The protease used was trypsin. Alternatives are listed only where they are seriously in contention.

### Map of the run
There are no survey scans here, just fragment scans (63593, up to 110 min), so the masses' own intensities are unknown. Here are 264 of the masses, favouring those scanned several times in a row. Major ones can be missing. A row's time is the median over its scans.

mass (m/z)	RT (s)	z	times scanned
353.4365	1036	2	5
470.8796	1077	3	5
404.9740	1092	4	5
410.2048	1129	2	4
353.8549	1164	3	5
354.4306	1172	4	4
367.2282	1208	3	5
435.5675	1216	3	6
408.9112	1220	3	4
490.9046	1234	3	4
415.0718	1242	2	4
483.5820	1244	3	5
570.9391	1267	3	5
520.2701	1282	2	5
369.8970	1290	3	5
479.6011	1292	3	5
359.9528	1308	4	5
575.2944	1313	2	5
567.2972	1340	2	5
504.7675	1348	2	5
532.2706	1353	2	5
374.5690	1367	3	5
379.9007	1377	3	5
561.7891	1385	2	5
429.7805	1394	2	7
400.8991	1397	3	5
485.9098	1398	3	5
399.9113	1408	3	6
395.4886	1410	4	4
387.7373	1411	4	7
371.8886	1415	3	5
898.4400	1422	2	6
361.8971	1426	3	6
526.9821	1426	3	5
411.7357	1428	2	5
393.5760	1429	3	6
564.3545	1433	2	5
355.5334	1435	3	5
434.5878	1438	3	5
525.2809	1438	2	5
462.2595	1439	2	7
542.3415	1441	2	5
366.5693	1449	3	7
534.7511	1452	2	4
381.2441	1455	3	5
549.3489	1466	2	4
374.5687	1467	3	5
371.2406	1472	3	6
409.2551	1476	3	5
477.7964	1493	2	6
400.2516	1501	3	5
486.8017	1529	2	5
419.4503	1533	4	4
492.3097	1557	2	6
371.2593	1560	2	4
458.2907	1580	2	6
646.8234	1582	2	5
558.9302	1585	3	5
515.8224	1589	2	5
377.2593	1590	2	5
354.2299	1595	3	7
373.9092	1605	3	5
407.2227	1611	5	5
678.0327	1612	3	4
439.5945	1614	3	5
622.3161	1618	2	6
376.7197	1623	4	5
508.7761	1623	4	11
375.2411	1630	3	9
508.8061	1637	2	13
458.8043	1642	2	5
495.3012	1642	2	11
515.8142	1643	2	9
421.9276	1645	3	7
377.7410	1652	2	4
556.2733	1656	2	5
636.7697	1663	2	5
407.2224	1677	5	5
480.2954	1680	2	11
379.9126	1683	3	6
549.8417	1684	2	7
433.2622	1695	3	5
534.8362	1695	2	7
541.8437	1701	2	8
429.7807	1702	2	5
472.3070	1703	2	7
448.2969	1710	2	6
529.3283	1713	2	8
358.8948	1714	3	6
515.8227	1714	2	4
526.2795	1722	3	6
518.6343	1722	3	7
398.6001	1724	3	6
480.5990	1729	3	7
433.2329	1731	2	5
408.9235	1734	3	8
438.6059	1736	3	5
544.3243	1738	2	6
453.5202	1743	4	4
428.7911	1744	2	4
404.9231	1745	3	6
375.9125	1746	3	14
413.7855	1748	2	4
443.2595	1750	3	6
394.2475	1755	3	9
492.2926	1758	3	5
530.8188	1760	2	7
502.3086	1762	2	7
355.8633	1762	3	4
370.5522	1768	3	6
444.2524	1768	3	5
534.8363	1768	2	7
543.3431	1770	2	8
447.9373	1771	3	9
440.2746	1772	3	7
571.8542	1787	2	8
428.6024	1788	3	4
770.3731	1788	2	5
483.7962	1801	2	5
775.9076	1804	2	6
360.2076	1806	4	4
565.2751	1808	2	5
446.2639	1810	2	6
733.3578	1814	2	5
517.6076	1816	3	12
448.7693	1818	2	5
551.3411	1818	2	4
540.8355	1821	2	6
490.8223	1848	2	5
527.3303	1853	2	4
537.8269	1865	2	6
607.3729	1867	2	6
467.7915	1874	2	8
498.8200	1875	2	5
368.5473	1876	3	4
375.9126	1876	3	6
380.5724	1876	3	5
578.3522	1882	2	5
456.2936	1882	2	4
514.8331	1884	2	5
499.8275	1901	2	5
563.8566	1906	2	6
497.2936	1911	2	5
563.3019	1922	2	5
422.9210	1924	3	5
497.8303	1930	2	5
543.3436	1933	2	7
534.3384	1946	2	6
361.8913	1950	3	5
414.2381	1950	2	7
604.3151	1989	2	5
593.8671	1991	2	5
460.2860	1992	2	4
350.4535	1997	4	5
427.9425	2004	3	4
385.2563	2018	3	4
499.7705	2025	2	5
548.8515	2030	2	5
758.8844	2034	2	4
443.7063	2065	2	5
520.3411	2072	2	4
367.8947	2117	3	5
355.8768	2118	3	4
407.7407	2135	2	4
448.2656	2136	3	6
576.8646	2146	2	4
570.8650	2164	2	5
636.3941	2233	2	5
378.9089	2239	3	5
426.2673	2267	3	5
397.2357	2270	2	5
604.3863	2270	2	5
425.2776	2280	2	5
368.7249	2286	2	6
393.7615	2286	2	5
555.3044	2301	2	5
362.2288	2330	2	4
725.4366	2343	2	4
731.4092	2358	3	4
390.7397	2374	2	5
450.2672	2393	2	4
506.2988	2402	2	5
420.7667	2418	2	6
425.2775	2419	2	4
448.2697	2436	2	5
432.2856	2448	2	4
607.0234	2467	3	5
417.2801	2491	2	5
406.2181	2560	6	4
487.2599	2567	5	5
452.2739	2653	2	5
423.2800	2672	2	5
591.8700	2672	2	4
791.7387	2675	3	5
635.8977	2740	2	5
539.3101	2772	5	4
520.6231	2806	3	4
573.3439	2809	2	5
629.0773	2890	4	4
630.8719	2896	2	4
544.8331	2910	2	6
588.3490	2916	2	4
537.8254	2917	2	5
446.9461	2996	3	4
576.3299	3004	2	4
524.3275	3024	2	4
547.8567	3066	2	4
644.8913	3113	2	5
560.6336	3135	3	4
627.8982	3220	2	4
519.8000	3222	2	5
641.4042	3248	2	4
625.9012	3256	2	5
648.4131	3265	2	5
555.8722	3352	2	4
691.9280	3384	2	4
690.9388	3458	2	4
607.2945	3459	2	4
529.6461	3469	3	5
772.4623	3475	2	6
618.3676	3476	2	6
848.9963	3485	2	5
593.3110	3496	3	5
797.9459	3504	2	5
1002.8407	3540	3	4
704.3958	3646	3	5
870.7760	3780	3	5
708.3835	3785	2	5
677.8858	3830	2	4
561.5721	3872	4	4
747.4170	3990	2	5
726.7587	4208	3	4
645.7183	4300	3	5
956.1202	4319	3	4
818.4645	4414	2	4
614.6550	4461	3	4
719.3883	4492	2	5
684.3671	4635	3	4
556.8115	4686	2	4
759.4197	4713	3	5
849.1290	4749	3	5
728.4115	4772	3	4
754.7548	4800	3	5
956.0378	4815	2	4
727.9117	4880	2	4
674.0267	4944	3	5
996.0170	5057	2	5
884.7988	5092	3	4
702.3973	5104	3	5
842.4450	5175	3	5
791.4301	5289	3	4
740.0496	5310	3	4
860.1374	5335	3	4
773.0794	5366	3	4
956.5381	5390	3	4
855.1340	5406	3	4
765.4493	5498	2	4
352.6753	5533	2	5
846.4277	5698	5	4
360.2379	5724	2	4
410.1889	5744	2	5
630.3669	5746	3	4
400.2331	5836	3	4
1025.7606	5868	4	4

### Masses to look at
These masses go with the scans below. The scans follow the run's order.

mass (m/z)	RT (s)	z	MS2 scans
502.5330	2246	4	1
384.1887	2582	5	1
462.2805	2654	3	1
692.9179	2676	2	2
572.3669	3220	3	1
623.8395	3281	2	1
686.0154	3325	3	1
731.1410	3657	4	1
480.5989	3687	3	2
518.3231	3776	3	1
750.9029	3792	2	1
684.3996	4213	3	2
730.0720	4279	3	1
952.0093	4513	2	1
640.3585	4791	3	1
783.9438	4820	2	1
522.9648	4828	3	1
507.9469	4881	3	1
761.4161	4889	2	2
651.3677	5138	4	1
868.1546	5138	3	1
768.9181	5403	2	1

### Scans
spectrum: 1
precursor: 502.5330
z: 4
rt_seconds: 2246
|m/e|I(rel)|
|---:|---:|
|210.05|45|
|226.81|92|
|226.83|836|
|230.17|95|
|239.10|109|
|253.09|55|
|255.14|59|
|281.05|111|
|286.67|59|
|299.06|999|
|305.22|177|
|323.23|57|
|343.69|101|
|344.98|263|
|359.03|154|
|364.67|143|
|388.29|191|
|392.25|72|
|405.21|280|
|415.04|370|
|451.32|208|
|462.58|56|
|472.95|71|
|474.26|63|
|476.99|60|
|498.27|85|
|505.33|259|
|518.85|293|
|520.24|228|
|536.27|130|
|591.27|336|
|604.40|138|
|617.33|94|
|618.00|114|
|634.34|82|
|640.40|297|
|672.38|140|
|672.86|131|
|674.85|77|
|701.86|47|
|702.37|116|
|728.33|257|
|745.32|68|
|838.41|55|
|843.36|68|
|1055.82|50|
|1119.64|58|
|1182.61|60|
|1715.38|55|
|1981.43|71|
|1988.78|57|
First choice: [TMTpro]-SLVK[TMTpro]QDHADTER
Certainty: near certain
Fragment ions: y5 = 591.27, b6^2 = 640.40, b4^2 = 518.85, y3 = 405.21, b2 = 505.33, y6 = 728.33, y4 = 520.24, whole tag = 305.22, y6^2 = 364.67, b3 = 604.40, y9^2 = 702.37, precursor-NH3^4 = 498.27, b1 = 392.25, b7^3 = 472.95, y7 = 843.36

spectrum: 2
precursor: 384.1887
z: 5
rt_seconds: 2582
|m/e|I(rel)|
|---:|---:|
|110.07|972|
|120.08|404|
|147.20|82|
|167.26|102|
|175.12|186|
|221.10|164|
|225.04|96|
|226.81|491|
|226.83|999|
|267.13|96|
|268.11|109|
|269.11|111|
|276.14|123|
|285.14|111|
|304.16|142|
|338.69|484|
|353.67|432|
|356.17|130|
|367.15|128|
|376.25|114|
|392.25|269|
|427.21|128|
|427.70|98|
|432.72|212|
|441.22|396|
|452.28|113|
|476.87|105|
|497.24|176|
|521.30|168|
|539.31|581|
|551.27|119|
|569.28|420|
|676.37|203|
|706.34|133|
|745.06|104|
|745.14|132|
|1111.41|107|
First choice: [TMTpro]-SFHMGEAFHQHER
Certainty: near certain
Fragment ions: H immonium = 110.07, b2 = 539.31, b3^2 = 338.69, y5^2 = 353.67, y4 = 569.28, F immonium = 120.08, y3 = 441.22, b1 = 392.25, b5^2 = 432.72, b3 = 676.37, y1 = 175.12, b6^2 = 497.24, b2-H2O = 521.30, y2 = 304.16, y5 = 706.34, internal AFH = 356.17, y6^2 = 427.21, y4-H2O^2 = 276.14, y4-H2O = 551.27, internal HM = 269.11, internal FH = 285.14

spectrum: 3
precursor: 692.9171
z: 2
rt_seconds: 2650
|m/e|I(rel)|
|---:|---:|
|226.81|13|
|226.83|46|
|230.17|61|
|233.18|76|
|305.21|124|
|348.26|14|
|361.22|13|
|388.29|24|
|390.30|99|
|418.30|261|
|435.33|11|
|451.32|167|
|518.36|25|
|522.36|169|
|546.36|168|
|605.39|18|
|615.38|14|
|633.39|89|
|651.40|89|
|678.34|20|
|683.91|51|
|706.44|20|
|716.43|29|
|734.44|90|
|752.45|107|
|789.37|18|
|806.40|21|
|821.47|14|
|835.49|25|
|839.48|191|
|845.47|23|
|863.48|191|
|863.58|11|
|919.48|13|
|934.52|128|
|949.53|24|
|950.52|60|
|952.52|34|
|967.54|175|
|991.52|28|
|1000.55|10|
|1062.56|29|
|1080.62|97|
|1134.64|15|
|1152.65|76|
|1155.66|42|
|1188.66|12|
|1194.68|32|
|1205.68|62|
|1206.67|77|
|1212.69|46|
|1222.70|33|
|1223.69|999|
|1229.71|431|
First choice: [TMTpro]-LQSTEAK[TMTpro]
Certainty: near certain
Fragment ions: b1 = 418.30, b5 = 863.48, y5 = 839.48, y6 = 967.54, y2 = 522.36, b2 = 546.36, y1 = 451.32, b6 = 934.52, whole tag = 305.21, y4 = 752.45, a1 = 390.30, b4 = 734.44, y3 = 651.40, b3 = 633.39, y6-NH3 = 950.52, precursor-H2O^2 = 683.91, b4-H2O = 716.43, a2 = 518.36, a5 = 835.49, y6-H2O = 949.53, b5-H2O = 845.47, a4 = 706.44, a3 = 605.39, b3-H2O = 615.38, y5-H2O = 821.47

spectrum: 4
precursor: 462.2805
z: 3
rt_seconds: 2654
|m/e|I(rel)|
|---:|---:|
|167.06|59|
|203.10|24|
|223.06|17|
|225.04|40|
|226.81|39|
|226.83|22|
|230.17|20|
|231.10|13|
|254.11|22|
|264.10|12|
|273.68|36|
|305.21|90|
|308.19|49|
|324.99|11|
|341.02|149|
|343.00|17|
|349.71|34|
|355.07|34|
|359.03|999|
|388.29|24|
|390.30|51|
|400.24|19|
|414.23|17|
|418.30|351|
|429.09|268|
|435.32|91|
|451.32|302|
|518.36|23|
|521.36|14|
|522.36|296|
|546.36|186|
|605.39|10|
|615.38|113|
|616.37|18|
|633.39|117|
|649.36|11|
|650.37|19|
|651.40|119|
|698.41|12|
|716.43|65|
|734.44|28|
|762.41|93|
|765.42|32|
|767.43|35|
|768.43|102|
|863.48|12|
The same neutral mass as scan 3, at another charge and at about the same time. Recurring here: that scan's b1, b2, b3, b4, b5, y1, y2 and y3.
First choice: [TMTpro]-LQSTEAK[TMTpro]
Certainty: near certain
Fragment ions: b1 = 418.30, y1 = 451.32, y2 = 522.36, b2 = 546.36, y3 = 651.40, b3 = 633.39, b3-H2O = 615.38, whole tag = 305.21, b4-H2O = 716.43, a1 = 390.30, b4 = 734.44, internal TE-CO = 203.10, a2 = 518.36, internal TE = 231.10, b5 = 863.48, a3 = 605.39

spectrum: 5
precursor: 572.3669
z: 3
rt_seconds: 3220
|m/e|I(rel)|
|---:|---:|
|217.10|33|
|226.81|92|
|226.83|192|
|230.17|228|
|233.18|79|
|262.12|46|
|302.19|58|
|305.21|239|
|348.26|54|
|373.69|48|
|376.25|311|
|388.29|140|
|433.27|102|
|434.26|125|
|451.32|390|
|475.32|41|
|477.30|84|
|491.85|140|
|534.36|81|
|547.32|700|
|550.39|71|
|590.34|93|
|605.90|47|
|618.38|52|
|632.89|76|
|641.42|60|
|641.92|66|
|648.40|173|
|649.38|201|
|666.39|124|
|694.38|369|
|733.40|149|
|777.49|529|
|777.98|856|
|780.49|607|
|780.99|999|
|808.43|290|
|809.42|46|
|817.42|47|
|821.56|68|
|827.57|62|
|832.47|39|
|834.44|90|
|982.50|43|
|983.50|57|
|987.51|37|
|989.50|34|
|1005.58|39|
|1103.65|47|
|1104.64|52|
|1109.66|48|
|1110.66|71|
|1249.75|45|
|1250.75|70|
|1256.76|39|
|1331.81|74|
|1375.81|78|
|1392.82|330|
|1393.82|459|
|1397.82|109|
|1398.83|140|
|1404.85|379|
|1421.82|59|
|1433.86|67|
First choice: [TMTpro]-EALDK[TMTpro]VK[TMTpro]
Certainty: very likely
Fragment ions: y1 = 451.32, whole tag = 305.21, b4 = 733.40, y3^2 = 491.85, b1 = 434.26, a2 = 477.30, b6^2 = 632.89, y2 = 550.39, y6^2+i = 641.92, y6^2 = 641.42, b3 = 618.38, y5^2 = 605.90

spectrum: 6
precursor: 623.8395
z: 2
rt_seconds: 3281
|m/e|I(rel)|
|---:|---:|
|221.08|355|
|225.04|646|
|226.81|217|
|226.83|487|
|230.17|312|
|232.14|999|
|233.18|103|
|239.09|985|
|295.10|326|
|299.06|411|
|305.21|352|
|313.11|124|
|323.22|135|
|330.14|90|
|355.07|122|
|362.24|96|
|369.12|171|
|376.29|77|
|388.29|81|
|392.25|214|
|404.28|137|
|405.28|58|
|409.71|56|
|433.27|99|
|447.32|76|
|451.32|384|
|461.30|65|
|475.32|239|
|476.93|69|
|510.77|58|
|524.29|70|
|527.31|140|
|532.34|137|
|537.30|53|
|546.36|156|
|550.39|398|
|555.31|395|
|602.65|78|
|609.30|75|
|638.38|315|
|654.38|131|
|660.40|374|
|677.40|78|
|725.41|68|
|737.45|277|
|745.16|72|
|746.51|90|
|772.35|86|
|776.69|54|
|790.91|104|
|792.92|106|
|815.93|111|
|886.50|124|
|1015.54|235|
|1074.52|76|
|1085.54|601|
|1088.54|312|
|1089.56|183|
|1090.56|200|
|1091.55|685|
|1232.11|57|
First choice: [TMTpro]-GIYVYDGR
Certainty: near certain
Fragment ions: y2 = 232.14, whole tag = 305.21, b3 = 638.38, b4 = 737.45, b2 = 475.32, b6 = 1015.54, b1 = 362.24, y3-NH3 = 330.14, y6 = 772.35, a2 = 447.32, y5 = 609.30

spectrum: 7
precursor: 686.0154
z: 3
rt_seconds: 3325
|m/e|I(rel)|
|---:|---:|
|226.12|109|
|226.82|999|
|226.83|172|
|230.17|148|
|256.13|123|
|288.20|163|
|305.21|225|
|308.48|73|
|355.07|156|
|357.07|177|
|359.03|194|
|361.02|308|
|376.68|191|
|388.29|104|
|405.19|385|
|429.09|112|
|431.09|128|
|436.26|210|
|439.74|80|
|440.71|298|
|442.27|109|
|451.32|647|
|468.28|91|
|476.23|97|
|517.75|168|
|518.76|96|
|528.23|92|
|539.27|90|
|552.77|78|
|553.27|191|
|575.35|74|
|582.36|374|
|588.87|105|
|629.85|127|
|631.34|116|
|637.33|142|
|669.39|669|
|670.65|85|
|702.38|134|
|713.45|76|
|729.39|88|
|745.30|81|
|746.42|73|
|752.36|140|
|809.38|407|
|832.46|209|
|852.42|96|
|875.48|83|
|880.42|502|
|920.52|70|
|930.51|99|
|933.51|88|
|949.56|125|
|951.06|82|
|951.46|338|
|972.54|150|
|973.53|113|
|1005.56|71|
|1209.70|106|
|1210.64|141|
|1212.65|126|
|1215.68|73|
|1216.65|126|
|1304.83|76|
First choice: [TMTpro]-MSNDGAATATYSMK[TMTpro]
Certainty: near certain
Fragment ions: y3 = 669.39, y1 = 451.32, b6 = 880.42, b5 = 809.38, y2 = 582.36, b7 = 951.46, whole tag = 305.21, b1 = 436.26, y4 = 832.46, b3 = 637.33, b4 = 752.36, y5 = 933.51

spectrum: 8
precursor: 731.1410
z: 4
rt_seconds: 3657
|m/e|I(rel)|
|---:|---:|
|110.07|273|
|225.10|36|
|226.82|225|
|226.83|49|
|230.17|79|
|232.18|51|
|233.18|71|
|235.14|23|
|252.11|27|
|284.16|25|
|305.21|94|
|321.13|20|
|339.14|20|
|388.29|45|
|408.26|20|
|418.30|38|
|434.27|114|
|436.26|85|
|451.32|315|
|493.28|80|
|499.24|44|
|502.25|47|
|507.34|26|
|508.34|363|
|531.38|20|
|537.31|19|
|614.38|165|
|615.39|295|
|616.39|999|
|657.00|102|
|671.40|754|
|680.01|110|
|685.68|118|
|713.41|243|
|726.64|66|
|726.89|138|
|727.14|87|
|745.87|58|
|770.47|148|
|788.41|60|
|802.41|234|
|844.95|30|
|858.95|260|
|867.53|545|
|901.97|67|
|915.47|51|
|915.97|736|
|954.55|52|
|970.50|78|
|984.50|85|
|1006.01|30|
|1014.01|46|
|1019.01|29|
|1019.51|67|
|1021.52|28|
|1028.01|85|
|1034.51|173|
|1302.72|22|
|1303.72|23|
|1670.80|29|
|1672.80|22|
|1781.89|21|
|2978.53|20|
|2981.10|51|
First choice: [TMTpro]-MGPVTEDERNGLINHSPVYGK[TMTpro]
Certainty: near certain
Fragment ions: y3 = 671.40, b14^2 = 915.97, y5 = 867.53, y2 = 508.34, y1 = 451.32, H immonium = 110.07, b13^2 = 858.95, b12^2 = 802.41, b7 = 1034.51, y4 = 770.47, precursor-NH3^4 = 726.89, b16^3 = 685.68, y5^2 = 434.27, whole tag = 305.21, precursor-NH3^4+i = 727.14, b16^2 = 1028.01, b15^2 = 984.50, b1 = 436.26, b2 = 493.28, b16-NH3^2 = 1019.51, precursor-H2O^4 = 726.64, b11^2 = 745.87, y6 = 954.55, internal HS = 225.10, b16-H2O^2 = 1019.01, internal NH = 252.11, internal SPV = 284.16, internal NHS = 339.14, a1 = 408.26, internal NHS-H2O = 321.13, y7-H2O^2 = 537.31

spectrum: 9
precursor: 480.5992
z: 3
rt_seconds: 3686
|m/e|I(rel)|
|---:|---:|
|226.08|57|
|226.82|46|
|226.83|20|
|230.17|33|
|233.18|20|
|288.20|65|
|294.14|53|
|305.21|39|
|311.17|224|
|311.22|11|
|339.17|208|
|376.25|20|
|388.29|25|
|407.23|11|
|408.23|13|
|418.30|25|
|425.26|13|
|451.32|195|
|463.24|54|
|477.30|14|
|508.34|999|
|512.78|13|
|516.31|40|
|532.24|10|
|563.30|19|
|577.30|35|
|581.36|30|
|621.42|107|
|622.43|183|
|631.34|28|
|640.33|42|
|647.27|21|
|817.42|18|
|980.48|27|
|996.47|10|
First choice: [TMTpro]-IYLVDQNDR
Certainty: very likely
Fragment ions: whole tag = 305.21, b2 = 581.36, b1 = 418.30, y5 = 647.27, y4 = 532.24

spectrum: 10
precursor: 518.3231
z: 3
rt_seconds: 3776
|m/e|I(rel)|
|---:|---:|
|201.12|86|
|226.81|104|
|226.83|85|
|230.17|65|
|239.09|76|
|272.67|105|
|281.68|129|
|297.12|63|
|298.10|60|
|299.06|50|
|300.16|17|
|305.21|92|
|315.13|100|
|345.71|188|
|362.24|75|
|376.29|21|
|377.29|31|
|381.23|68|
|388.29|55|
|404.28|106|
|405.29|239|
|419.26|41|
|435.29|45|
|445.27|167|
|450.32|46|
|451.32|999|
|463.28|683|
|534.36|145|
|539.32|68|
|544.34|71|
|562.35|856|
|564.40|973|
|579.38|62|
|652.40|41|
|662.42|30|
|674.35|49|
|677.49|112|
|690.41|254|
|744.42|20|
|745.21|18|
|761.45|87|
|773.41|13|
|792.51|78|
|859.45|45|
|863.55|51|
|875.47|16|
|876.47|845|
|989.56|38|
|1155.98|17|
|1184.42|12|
First choice: [TMTpro]-GTVQADILK[TMTpro]
Certainty: near certain
Fragment ions: y1 = 451.32, y2 = 564.40, b3 = 562.35, b6 = 876.47, b2 = 463.28, b4 = 690.41, b2-H2O = 445.27, a3 = 534.36, y3 = 677.49, internal QAD = 315.13, whole tag = 305.21, b5 = 761.45, internal TV = 201.12, y4 = 792.51, b1 = 362.24, b3-H2O = 544.34, y5 = 863.55, b6-NH3 = 859.45, a2 = 435.29, b7 = 989.56, a4 = 662.42, b5-NH3 = 744.42, internal ADI = 300.16

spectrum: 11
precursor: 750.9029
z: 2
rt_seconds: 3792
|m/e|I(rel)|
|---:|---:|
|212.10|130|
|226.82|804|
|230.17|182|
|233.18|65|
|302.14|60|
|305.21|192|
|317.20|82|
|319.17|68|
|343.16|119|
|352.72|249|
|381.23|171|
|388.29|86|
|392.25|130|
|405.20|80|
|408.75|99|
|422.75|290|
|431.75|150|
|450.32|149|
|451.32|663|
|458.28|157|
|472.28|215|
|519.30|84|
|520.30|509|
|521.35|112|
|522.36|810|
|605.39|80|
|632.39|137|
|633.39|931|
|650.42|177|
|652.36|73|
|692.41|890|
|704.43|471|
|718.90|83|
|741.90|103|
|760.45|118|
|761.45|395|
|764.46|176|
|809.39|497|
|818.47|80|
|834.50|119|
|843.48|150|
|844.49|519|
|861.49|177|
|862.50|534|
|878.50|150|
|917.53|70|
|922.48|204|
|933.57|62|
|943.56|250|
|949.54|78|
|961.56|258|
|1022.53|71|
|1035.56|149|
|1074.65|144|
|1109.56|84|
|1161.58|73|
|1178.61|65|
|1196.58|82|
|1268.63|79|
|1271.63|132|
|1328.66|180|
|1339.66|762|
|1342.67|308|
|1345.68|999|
First choice: [TMTpro]-SSGSADLLFSGR
Certainty: very likely
Fragment ions: y6 = 692.41, b6 = 809.39, b7 = 922.48, whole tag = 305.21, b8 = 1035.56, b1 = 392.25, precursor-H2O^2 = 741.90, y11 = 1109.56, y10 = 1022.53, y3 = 319.17, y3-NH3 = 302.14
Likely interfering peptide: [TMTpro]-SGALAGTVLNDANNQAK[TMTpro]/3 at m/z 751.42, with y1 = 451.32, b3 = 520.30, y2 = 522.36, b4 = 633.39, y3 = 650.42, b5 = 704.43, b6 = 761.45, y4 = 764.46, b7 = 862.50, y5 = 878.50, y6 = 949.54, b8 = 961.56, b9 = 1074.65, y8 = 1178.61

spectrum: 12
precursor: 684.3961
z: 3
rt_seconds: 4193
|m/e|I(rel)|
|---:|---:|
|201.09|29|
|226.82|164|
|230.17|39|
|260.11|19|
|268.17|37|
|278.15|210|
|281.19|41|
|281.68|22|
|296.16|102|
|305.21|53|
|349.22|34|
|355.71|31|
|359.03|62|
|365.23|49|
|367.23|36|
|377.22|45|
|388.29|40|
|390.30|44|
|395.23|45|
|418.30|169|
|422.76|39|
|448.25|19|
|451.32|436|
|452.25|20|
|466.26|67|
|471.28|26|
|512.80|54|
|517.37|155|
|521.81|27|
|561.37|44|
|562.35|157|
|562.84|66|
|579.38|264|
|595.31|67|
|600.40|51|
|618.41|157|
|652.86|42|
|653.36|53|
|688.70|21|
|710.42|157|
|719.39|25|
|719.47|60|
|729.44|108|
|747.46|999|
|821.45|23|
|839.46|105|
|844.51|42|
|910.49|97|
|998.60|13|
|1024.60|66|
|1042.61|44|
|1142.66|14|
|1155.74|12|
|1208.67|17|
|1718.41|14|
First choice: [TMTpro]-IVTEPPTVAEMQK[TMTpro]
Certainty: near certain
Fragment ions: b4 = 747.46, y1 = 451.32, y2 = 579.38, internal PPT-H2O = 278.15, b1 = 418.30, b3 = 618.41, y3 = 710.42, y2-NH3 = 562.35, b2 = 517.37, b4-H2O = 729.44, y4 = 839.46, internal PPT = 296.16, y5 = 910.49, internal PPTVAE = 595.31, internal PPTVA = 466.26, b7-H2O = 1024.60, y9^2+i = 653.36, whole tag = 305.21, b3-H2O = 600.40, internal PPTV = 395.23, a1 = 390.30, b7 = 1042.61, y2-H2O = 561.37, b5 = 844.51, y9^2 = 652.86, y3^2 = 355.71, internal AE = 201.09, y4-H2O = 821.45, y2-NH3^2 = 281.68, internal MQ = 260.11

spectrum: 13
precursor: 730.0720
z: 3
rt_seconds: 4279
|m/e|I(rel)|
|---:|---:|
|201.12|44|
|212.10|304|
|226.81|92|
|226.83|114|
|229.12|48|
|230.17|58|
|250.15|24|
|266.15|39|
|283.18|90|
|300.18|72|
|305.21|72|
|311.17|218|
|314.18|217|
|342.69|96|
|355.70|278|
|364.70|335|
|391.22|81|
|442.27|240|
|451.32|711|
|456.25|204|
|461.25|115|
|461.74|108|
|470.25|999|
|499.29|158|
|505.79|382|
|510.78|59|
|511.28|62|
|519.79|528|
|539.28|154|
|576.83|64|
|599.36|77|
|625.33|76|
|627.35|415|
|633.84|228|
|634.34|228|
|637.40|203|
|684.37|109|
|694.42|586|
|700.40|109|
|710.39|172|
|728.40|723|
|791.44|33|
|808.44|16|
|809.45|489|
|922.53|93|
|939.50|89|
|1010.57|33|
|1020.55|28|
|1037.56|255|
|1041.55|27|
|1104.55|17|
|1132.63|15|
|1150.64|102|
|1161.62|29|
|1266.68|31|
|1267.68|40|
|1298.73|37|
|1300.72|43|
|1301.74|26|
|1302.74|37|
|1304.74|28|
First choice: [TMTpro]-HGQTPNVIDIDGWK[TMTpro]
Certainty: near certain
Fragment ions: b6^2 = 470.25, b4 = 728.40, y1 = 451.32, y3 = 694.42, b7^2 = 519.79, y4 = 809.45, b3 = 627.35, b4^2 = 364.70, internal PN = 212.10, b4-H2O^2 = 355.70, y6 = 1037.56, b1 = 442.27, b9^2+i = 634.34, b9^2 = 633.84, internal PNV = 311.17, b3^2 = 314.18, y2 = 637.40, b4-H2O = 710.39, b2 = 499.29, internal PNVID = 539.28, b6-H2O^2 = 461.25, a4 = 700.40, b6-NH3^2 = 461.74, y7 = 1150.64, y5 = 922.53, b6 = 939.50, a3 = 599.36, b9-NH3^2 = 625.33, whole tag = 305.21, b7-NH3^2 = 511.28, b7-H2O^2 = 510.78, internal ID = 229.12, internal ID-CO = 201.12, b9+i = 1267.68, y4-H2O = 791.44, b9 = 1266.68, b7-H2O = 1020.55, b2^2 = 250.15, y7-H2O = 1132.63

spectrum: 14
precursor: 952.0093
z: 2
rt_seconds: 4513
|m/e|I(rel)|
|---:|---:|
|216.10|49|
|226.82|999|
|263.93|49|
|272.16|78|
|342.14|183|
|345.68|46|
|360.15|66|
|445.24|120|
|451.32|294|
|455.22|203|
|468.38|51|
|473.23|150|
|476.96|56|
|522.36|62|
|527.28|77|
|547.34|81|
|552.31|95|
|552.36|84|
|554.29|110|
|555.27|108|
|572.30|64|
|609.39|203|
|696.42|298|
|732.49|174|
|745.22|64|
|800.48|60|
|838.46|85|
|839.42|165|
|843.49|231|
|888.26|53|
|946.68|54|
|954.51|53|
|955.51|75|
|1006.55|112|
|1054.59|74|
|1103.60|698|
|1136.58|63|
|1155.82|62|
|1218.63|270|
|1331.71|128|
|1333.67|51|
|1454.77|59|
First choice: SNTGLVIDPYFSGTK[TMTpro]
Certainty: near certain
Fragment ions: y7 = 1103.60, y4 = 696.42, y1 = 451.32, y8 = 1218.63, y5 = 843.49, y3 = 609.39, b5-H2O = 455.22, b4-H2O = 342.14, b5 = 473.23, y9 = 1331.71, a5 = 445.24, y6 = 1006.55, b6-H2O = 554.29, b6-NH3 = 555.27, y7^2 = 552.31, y2 = 552.36, internal TGL = 272.16, b4 = 360.15, b6 = 572.30, internal NT = 216.10

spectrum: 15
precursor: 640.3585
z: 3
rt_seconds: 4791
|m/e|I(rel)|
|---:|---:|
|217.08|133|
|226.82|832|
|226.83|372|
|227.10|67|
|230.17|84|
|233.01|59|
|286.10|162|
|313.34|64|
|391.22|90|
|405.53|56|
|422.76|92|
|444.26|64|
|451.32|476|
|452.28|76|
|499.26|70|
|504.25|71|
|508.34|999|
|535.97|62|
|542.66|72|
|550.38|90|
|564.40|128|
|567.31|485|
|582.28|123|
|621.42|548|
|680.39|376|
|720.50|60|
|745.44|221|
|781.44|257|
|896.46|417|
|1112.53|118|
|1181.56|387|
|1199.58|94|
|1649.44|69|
First choice: [TMTpro]-FDITDTDSVLGK[TMTpro]
Certainty: near certain
Fragment ions: y2 = 508.34, y3 = 621.42, b2 = 567.31, y1 = 451.32, b5 = 896.46, b8-H2O = 1181.56, b3 = 680.39, b4 = 781.44, internal TD = 217.08, b8 = 1199.58, b1 = 452.28, y4 = 720.50

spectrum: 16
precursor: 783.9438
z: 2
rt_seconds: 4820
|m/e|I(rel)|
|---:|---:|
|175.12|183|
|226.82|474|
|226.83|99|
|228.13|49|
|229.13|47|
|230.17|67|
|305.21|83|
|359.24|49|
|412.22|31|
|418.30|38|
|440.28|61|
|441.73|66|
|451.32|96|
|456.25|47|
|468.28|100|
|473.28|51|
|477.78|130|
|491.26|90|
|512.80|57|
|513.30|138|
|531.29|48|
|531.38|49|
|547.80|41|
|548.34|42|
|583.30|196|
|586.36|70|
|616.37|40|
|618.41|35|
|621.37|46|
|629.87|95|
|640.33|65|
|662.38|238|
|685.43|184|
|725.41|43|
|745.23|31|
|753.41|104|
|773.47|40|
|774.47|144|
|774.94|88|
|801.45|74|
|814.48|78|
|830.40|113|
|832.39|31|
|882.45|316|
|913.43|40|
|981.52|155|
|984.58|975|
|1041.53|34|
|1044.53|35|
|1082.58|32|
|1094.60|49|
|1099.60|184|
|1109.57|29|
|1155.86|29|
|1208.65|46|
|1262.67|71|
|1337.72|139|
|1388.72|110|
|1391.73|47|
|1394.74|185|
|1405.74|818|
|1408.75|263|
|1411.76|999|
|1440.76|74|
First choice: [TMTpro]-YDGIEVLNLAR
Certainty: near certain
Fragment ions: y9 = 984.58, b5 = 882.45, b2 = 583.30, y6 = 685.43, y10 = 1099.60, y1 = 175.12, b6 = 981.52, b4 = 753.41, b1 = 468.28, precursor-H2O^2 = 774.94, whole tag = 305.21, y7 = 814.48, y5 = 586.36, b3 = 640.33, a1 = 440.28, y4 = 473.28, b7 = 1094.60, y3 = 359.24, y4-NH3 = 456.25, y2-NH3 = 229.13, b8 = 1208.65, y10-NH3 = 1082.58

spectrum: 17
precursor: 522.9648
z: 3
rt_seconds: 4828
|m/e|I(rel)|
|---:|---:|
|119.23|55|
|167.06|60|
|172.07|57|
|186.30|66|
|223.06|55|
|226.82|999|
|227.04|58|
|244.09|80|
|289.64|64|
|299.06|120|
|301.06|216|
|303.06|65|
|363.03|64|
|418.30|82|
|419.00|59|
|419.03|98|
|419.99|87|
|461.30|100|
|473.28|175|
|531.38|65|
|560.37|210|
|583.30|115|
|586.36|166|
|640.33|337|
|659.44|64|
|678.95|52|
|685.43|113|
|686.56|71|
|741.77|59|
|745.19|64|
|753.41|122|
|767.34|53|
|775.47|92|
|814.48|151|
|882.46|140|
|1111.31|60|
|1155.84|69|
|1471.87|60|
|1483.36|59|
The same neutral mass as scan 16, at another charge and at about the same time. The peaks in common include scan 16's b2, b3, b4, b5, y4, y5, y6 and y7.
First choice: [TMTpro]-YDGIEVLNLAR
Certainty: near certain
Fragment ions: b3 = 640.33, y4 = 473.28, y5 = 586.36, y7 = 814.48, b5 = 882.46, b4 = 753.41, b2 = 583.30, y6 = 685.43

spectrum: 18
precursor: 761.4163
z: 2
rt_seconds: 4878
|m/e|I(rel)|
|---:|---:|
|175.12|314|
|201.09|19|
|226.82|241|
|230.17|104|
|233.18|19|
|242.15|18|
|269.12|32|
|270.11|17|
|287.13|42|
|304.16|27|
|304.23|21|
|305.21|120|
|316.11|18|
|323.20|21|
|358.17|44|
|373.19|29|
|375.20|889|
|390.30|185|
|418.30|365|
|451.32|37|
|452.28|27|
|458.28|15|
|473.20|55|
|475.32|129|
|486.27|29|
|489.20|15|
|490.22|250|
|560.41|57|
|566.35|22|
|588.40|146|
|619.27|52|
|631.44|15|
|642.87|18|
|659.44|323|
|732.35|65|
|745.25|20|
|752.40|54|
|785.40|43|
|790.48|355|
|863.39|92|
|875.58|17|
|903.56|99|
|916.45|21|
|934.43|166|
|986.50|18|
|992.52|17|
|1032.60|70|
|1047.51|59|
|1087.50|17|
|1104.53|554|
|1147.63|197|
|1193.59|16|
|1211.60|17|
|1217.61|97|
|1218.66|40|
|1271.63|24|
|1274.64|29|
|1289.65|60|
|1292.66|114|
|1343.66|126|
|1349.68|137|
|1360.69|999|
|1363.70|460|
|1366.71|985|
First choice: [TMTpro]-IGLAMIEDAER
Certainty: near certain
Fragment ions: y3 = 375.20, y10 = 1104.53, b1 = 418.30, b5 = 790.48, b4 = 659.44, y1 = 175.12, y4 = 490.22, b8 = 1147.63, a1 = 390.30, y8 = 934.43, b3 = 588.40, b2 = 475.32, whole tag = 305.21, b6 = 903.56, y7 = 863.39, b7 = 1032.60, y6 = 732.35, y9 = 1047.51, a3 = 560.41, y4-NH3 = 473.20, precursor-H2O^2 = 752.40, y5 = 619.27, y3-NH3 = 358.17, y2-NH3 = 287.13, internal GLAM = 373.19, y2 = 304.16, internal AE = 201.09, internal EDA = 316.11, internal GLA = 242.15, y10-NH3 = 1087.50, a4 = 631.44, internal MIED = 489.20

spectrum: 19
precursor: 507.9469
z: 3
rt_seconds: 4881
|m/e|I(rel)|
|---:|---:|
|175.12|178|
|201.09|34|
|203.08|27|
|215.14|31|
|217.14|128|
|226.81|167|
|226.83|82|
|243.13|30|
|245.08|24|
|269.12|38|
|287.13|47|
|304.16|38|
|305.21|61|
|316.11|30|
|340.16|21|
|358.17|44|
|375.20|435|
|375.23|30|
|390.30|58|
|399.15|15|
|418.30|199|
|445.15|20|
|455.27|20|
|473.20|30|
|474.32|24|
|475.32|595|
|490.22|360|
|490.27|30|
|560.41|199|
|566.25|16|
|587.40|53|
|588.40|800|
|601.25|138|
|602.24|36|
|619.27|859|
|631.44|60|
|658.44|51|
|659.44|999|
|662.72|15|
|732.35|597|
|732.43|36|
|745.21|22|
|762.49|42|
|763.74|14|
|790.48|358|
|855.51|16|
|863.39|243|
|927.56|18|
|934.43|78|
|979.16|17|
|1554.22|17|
Same neutral mass as scan 18, at another charge and at about the same time. Shared peaks include that scan's y1, y2, y3, y4, y5, y6, y7 and y8.
First choice: [TMTpro]-IGLAMIEDAER
Certainty: near certain
Fragment ions: b4 = 659.44, y5 = 619.27, b3 = 588.40, y6 = 732.35, b2 = 475.32, y3 = 375.20, y4 = 490.22, b5 = 790.48, y7 = 863.39, b1 = 418.30, a3 = 560.41, y1 = 175.12, y5-H2O = 601.25, y8 = 934.43, whole tag = 305.21, a4 = 631.44, a1 = 390.30, y2-NH3 = 287.13, y3-NH3 = 358.17, a5 = 762.49, y2 = 304.16, y5-NH3 = 602.24, internal AE = 201.09, internal IE-CO = 215.14, y4-NH3 = 473.20, internal IE = 243.13, internal EDA = 316.11, internal AM = 203.08, internal ED = 245.08, internal EDAE = 445.15

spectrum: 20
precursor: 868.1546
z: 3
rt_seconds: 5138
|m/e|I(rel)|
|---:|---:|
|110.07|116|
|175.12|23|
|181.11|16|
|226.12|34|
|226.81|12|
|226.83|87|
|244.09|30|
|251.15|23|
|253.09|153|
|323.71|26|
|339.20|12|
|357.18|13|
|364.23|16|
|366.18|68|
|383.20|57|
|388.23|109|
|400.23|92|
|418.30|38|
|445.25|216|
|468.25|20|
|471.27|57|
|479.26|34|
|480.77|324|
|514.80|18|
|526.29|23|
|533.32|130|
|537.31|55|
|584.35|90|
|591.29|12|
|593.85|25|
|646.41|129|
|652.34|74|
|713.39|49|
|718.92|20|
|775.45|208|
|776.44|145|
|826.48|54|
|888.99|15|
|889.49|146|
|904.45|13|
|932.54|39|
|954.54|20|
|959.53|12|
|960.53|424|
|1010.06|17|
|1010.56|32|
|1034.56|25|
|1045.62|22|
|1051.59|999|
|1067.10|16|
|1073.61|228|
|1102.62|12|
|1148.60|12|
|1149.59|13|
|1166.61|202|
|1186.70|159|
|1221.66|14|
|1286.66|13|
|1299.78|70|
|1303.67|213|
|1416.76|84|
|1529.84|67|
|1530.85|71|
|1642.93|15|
First choice: [TMTpro]-LDLENAILIHDPQLELAPQR
Certainty: near certain
Fragment ions: y9 = 1051.59, b6 = 960.53, b7 = 1073.61, y11 = 1303.67, b4 = 775.45, y10 = 1166.61, b8 = 1186.70, internal HD = 253.09, b5 = 889.49, b11^2 = 776.44, b2 = 533.32, b3 = 646.41, H immonium = 110.07, y3 = 400.23, y5 = 584.35, y12 = 1416.76, y11^2 = 652.34, y13+i = 1530.85, b9 = 1299.78, internal IHD = 366.18, y13 = 1529.84, y4 = 471.27, y3-NH3 = 383.20, y7 = 826.48, y6 = 713.39, a6 = 932.54, b1 = 418.30, internal LIHD = 479.26, internal PQ = 226.12, b15^2+i = 1010.56, internal EN = 244.09, y9-NH3 = 1034.56, y9^2 = 526.29, y1 = 175.12, internal IH = 251.15, a7 = 1045.62, b10^2 = 718.92, y8 = 954.54, internal PQLE = 468.25, b15^2 = 1010.06, internal LIH = 364.23, b13^2 = 888.99, y14 = 1642.93, y11-NH3 = 1286.66, internal LEN = 357.18, y10-NH3 = 1149.59, internal PQL = 339.20, y10-H2O = 1148.60

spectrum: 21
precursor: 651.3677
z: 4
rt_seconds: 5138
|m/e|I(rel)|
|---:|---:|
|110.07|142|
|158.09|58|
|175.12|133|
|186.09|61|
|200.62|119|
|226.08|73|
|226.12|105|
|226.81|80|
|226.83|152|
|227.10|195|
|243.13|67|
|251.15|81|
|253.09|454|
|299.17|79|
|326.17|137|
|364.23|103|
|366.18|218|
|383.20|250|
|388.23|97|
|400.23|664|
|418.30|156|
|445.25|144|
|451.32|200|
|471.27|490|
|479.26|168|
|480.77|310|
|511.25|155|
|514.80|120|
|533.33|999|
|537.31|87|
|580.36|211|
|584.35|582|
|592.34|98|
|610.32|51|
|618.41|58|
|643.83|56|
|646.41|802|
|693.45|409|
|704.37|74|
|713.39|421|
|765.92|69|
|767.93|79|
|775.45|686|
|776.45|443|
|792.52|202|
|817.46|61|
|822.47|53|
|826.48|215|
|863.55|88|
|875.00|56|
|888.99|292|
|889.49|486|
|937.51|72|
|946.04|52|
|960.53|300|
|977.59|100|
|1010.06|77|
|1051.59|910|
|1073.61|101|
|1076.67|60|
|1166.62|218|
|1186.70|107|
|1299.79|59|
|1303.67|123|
Same neutral mass as scan 20, at another charge and at about the same time. Shared peaks include that scan's y3, y4, y5, y6, y7, y9, y10 and y11.
First choice: [TMTpro]-LDLENAILIHDPQLELAPQR
Certainty: near certain
Fragment ions: b2 = 533.33, y9 = 1051.59, b3 = 646.41, b4 = 775.45, y3 = 400.23, y5 = 584.35, y4 = 471.27, b5 = 889.49, internal HD = 253.09, b11^2 = 776.45, y6 = 713.39, b6 = 960.53, b13^2 = 888.99, y3-NH3 = 383.20, y10 = 1166.62, internal IHD = 366.18, y7 = 826.48, internal LIHD = 479.26, b1 = 418.30, H immonium = 110.07, y1 = 175.12, y11 = 1303.67, y3^2 = 200.62, b8 = 1186.70, internal PQ = 226.12, internal LIH = 364.23, b7 = 1073.61, internal IH = 251.15, b11-NH3^2 = 767.93, internal NAI = 299.17, b15^2 = 1010.06, y8-NH3 = 937.51, internal LE = 243.13, internal NA = 186.09, b9 = 1299.79, a3 = 618.41, y1-NH3 = 158.09, y11-NH3^2 = 643.83

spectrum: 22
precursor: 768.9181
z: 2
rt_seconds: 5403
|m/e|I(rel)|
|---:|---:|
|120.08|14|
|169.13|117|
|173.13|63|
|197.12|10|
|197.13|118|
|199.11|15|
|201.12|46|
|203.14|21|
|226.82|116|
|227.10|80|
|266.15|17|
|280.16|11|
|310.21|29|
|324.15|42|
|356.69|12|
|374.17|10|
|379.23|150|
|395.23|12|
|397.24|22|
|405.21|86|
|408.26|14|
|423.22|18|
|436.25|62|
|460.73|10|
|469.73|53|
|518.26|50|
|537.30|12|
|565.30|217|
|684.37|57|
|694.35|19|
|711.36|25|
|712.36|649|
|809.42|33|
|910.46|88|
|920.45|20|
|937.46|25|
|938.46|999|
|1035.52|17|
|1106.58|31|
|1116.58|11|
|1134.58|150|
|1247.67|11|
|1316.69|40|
First choice: [TMTpro]-MEFPEPVISIA
Certainty: near certain
Fragment ions: b5 = 938.46, b3 = 712.36, b2 = 565.30, b7 = 1134.58, internal PV = 197.13, internal PV-CO = 169.13, a5 = 910.46, internal PE = 227.10, internal IS-CO = 173.13, b1 = 436.25, a3 = 684.37, internal IS = 201.12, internal PEP = 324.15, b9-H2O = 1316.69, b4 = 809.42, a7 = 1106.58, internal PVI = 310.21, internal PVIS = 397.24, y2 = 203.14, b5-H2O = 920.45, b3-H2O = 694.35, internal PEPV = 423.22, b6 = 1035.52, internal PE-CO = 199.11, a1 = 408.26, F immonium = 120.08, a2 = 537.30, b8 = 1247.67, internal EFP = 374.17

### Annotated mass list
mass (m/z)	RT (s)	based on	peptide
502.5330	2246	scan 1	[TMTpro]-SLVK[TMTpro]QDHADTER
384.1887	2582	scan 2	[TMTpro]-SFHMGEAFHQHER
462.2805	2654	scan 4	[TMTpro]-LQSTEAK[TMTpro]
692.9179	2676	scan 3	[TMTpro]-LQSTEAK[TMTpro]
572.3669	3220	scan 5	[TMTpro]-EALDK[TMTpro]VK[TMTpro]
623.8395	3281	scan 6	[TMTpro]-GIYVYDGR
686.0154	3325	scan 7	[TMTpro]-MSNDGAATATYSMK[TMTpro]
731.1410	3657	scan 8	[TMTpro]-MGPVTEDERNGLINHSPVYGK[TMTpro]
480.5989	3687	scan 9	[TMTpro]-IYLVDQNDR
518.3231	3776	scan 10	[TMTpro]-GTVQADILK[TMTpro]
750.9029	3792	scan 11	[TMTpro]-SSGSADLLFSGR
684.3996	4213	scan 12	[TMTpro]-IVTEPPTVAEMQK[TMTpro]
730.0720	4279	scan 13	[TMTpro]-HGQTPNVIDIDGWK[TMTpro]
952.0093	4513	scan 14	SNTGLVIDPYFSGTK[TMTpro]
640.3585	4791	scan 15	[TMTpro]-FDITDTDSVLGK[TMTpro]
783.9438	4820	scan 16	[TMTpro]-YDGIEVLNLAR
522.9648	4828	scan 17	[TMTpro]-YDGIEVLNLAR
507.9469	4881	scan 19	[TMTpro]-IGLAMIEDAER
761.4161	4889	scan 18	[TMTpro]-IGLAMIEDAER
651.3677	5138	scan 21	[TMTpro]-LDLENAILIHDPQLELAPQR
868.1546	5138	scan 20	[TMTpro]-LDLENAILIHDPQLELAPQR
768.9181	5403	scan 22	[TMTpro]-MEFPEPVISIA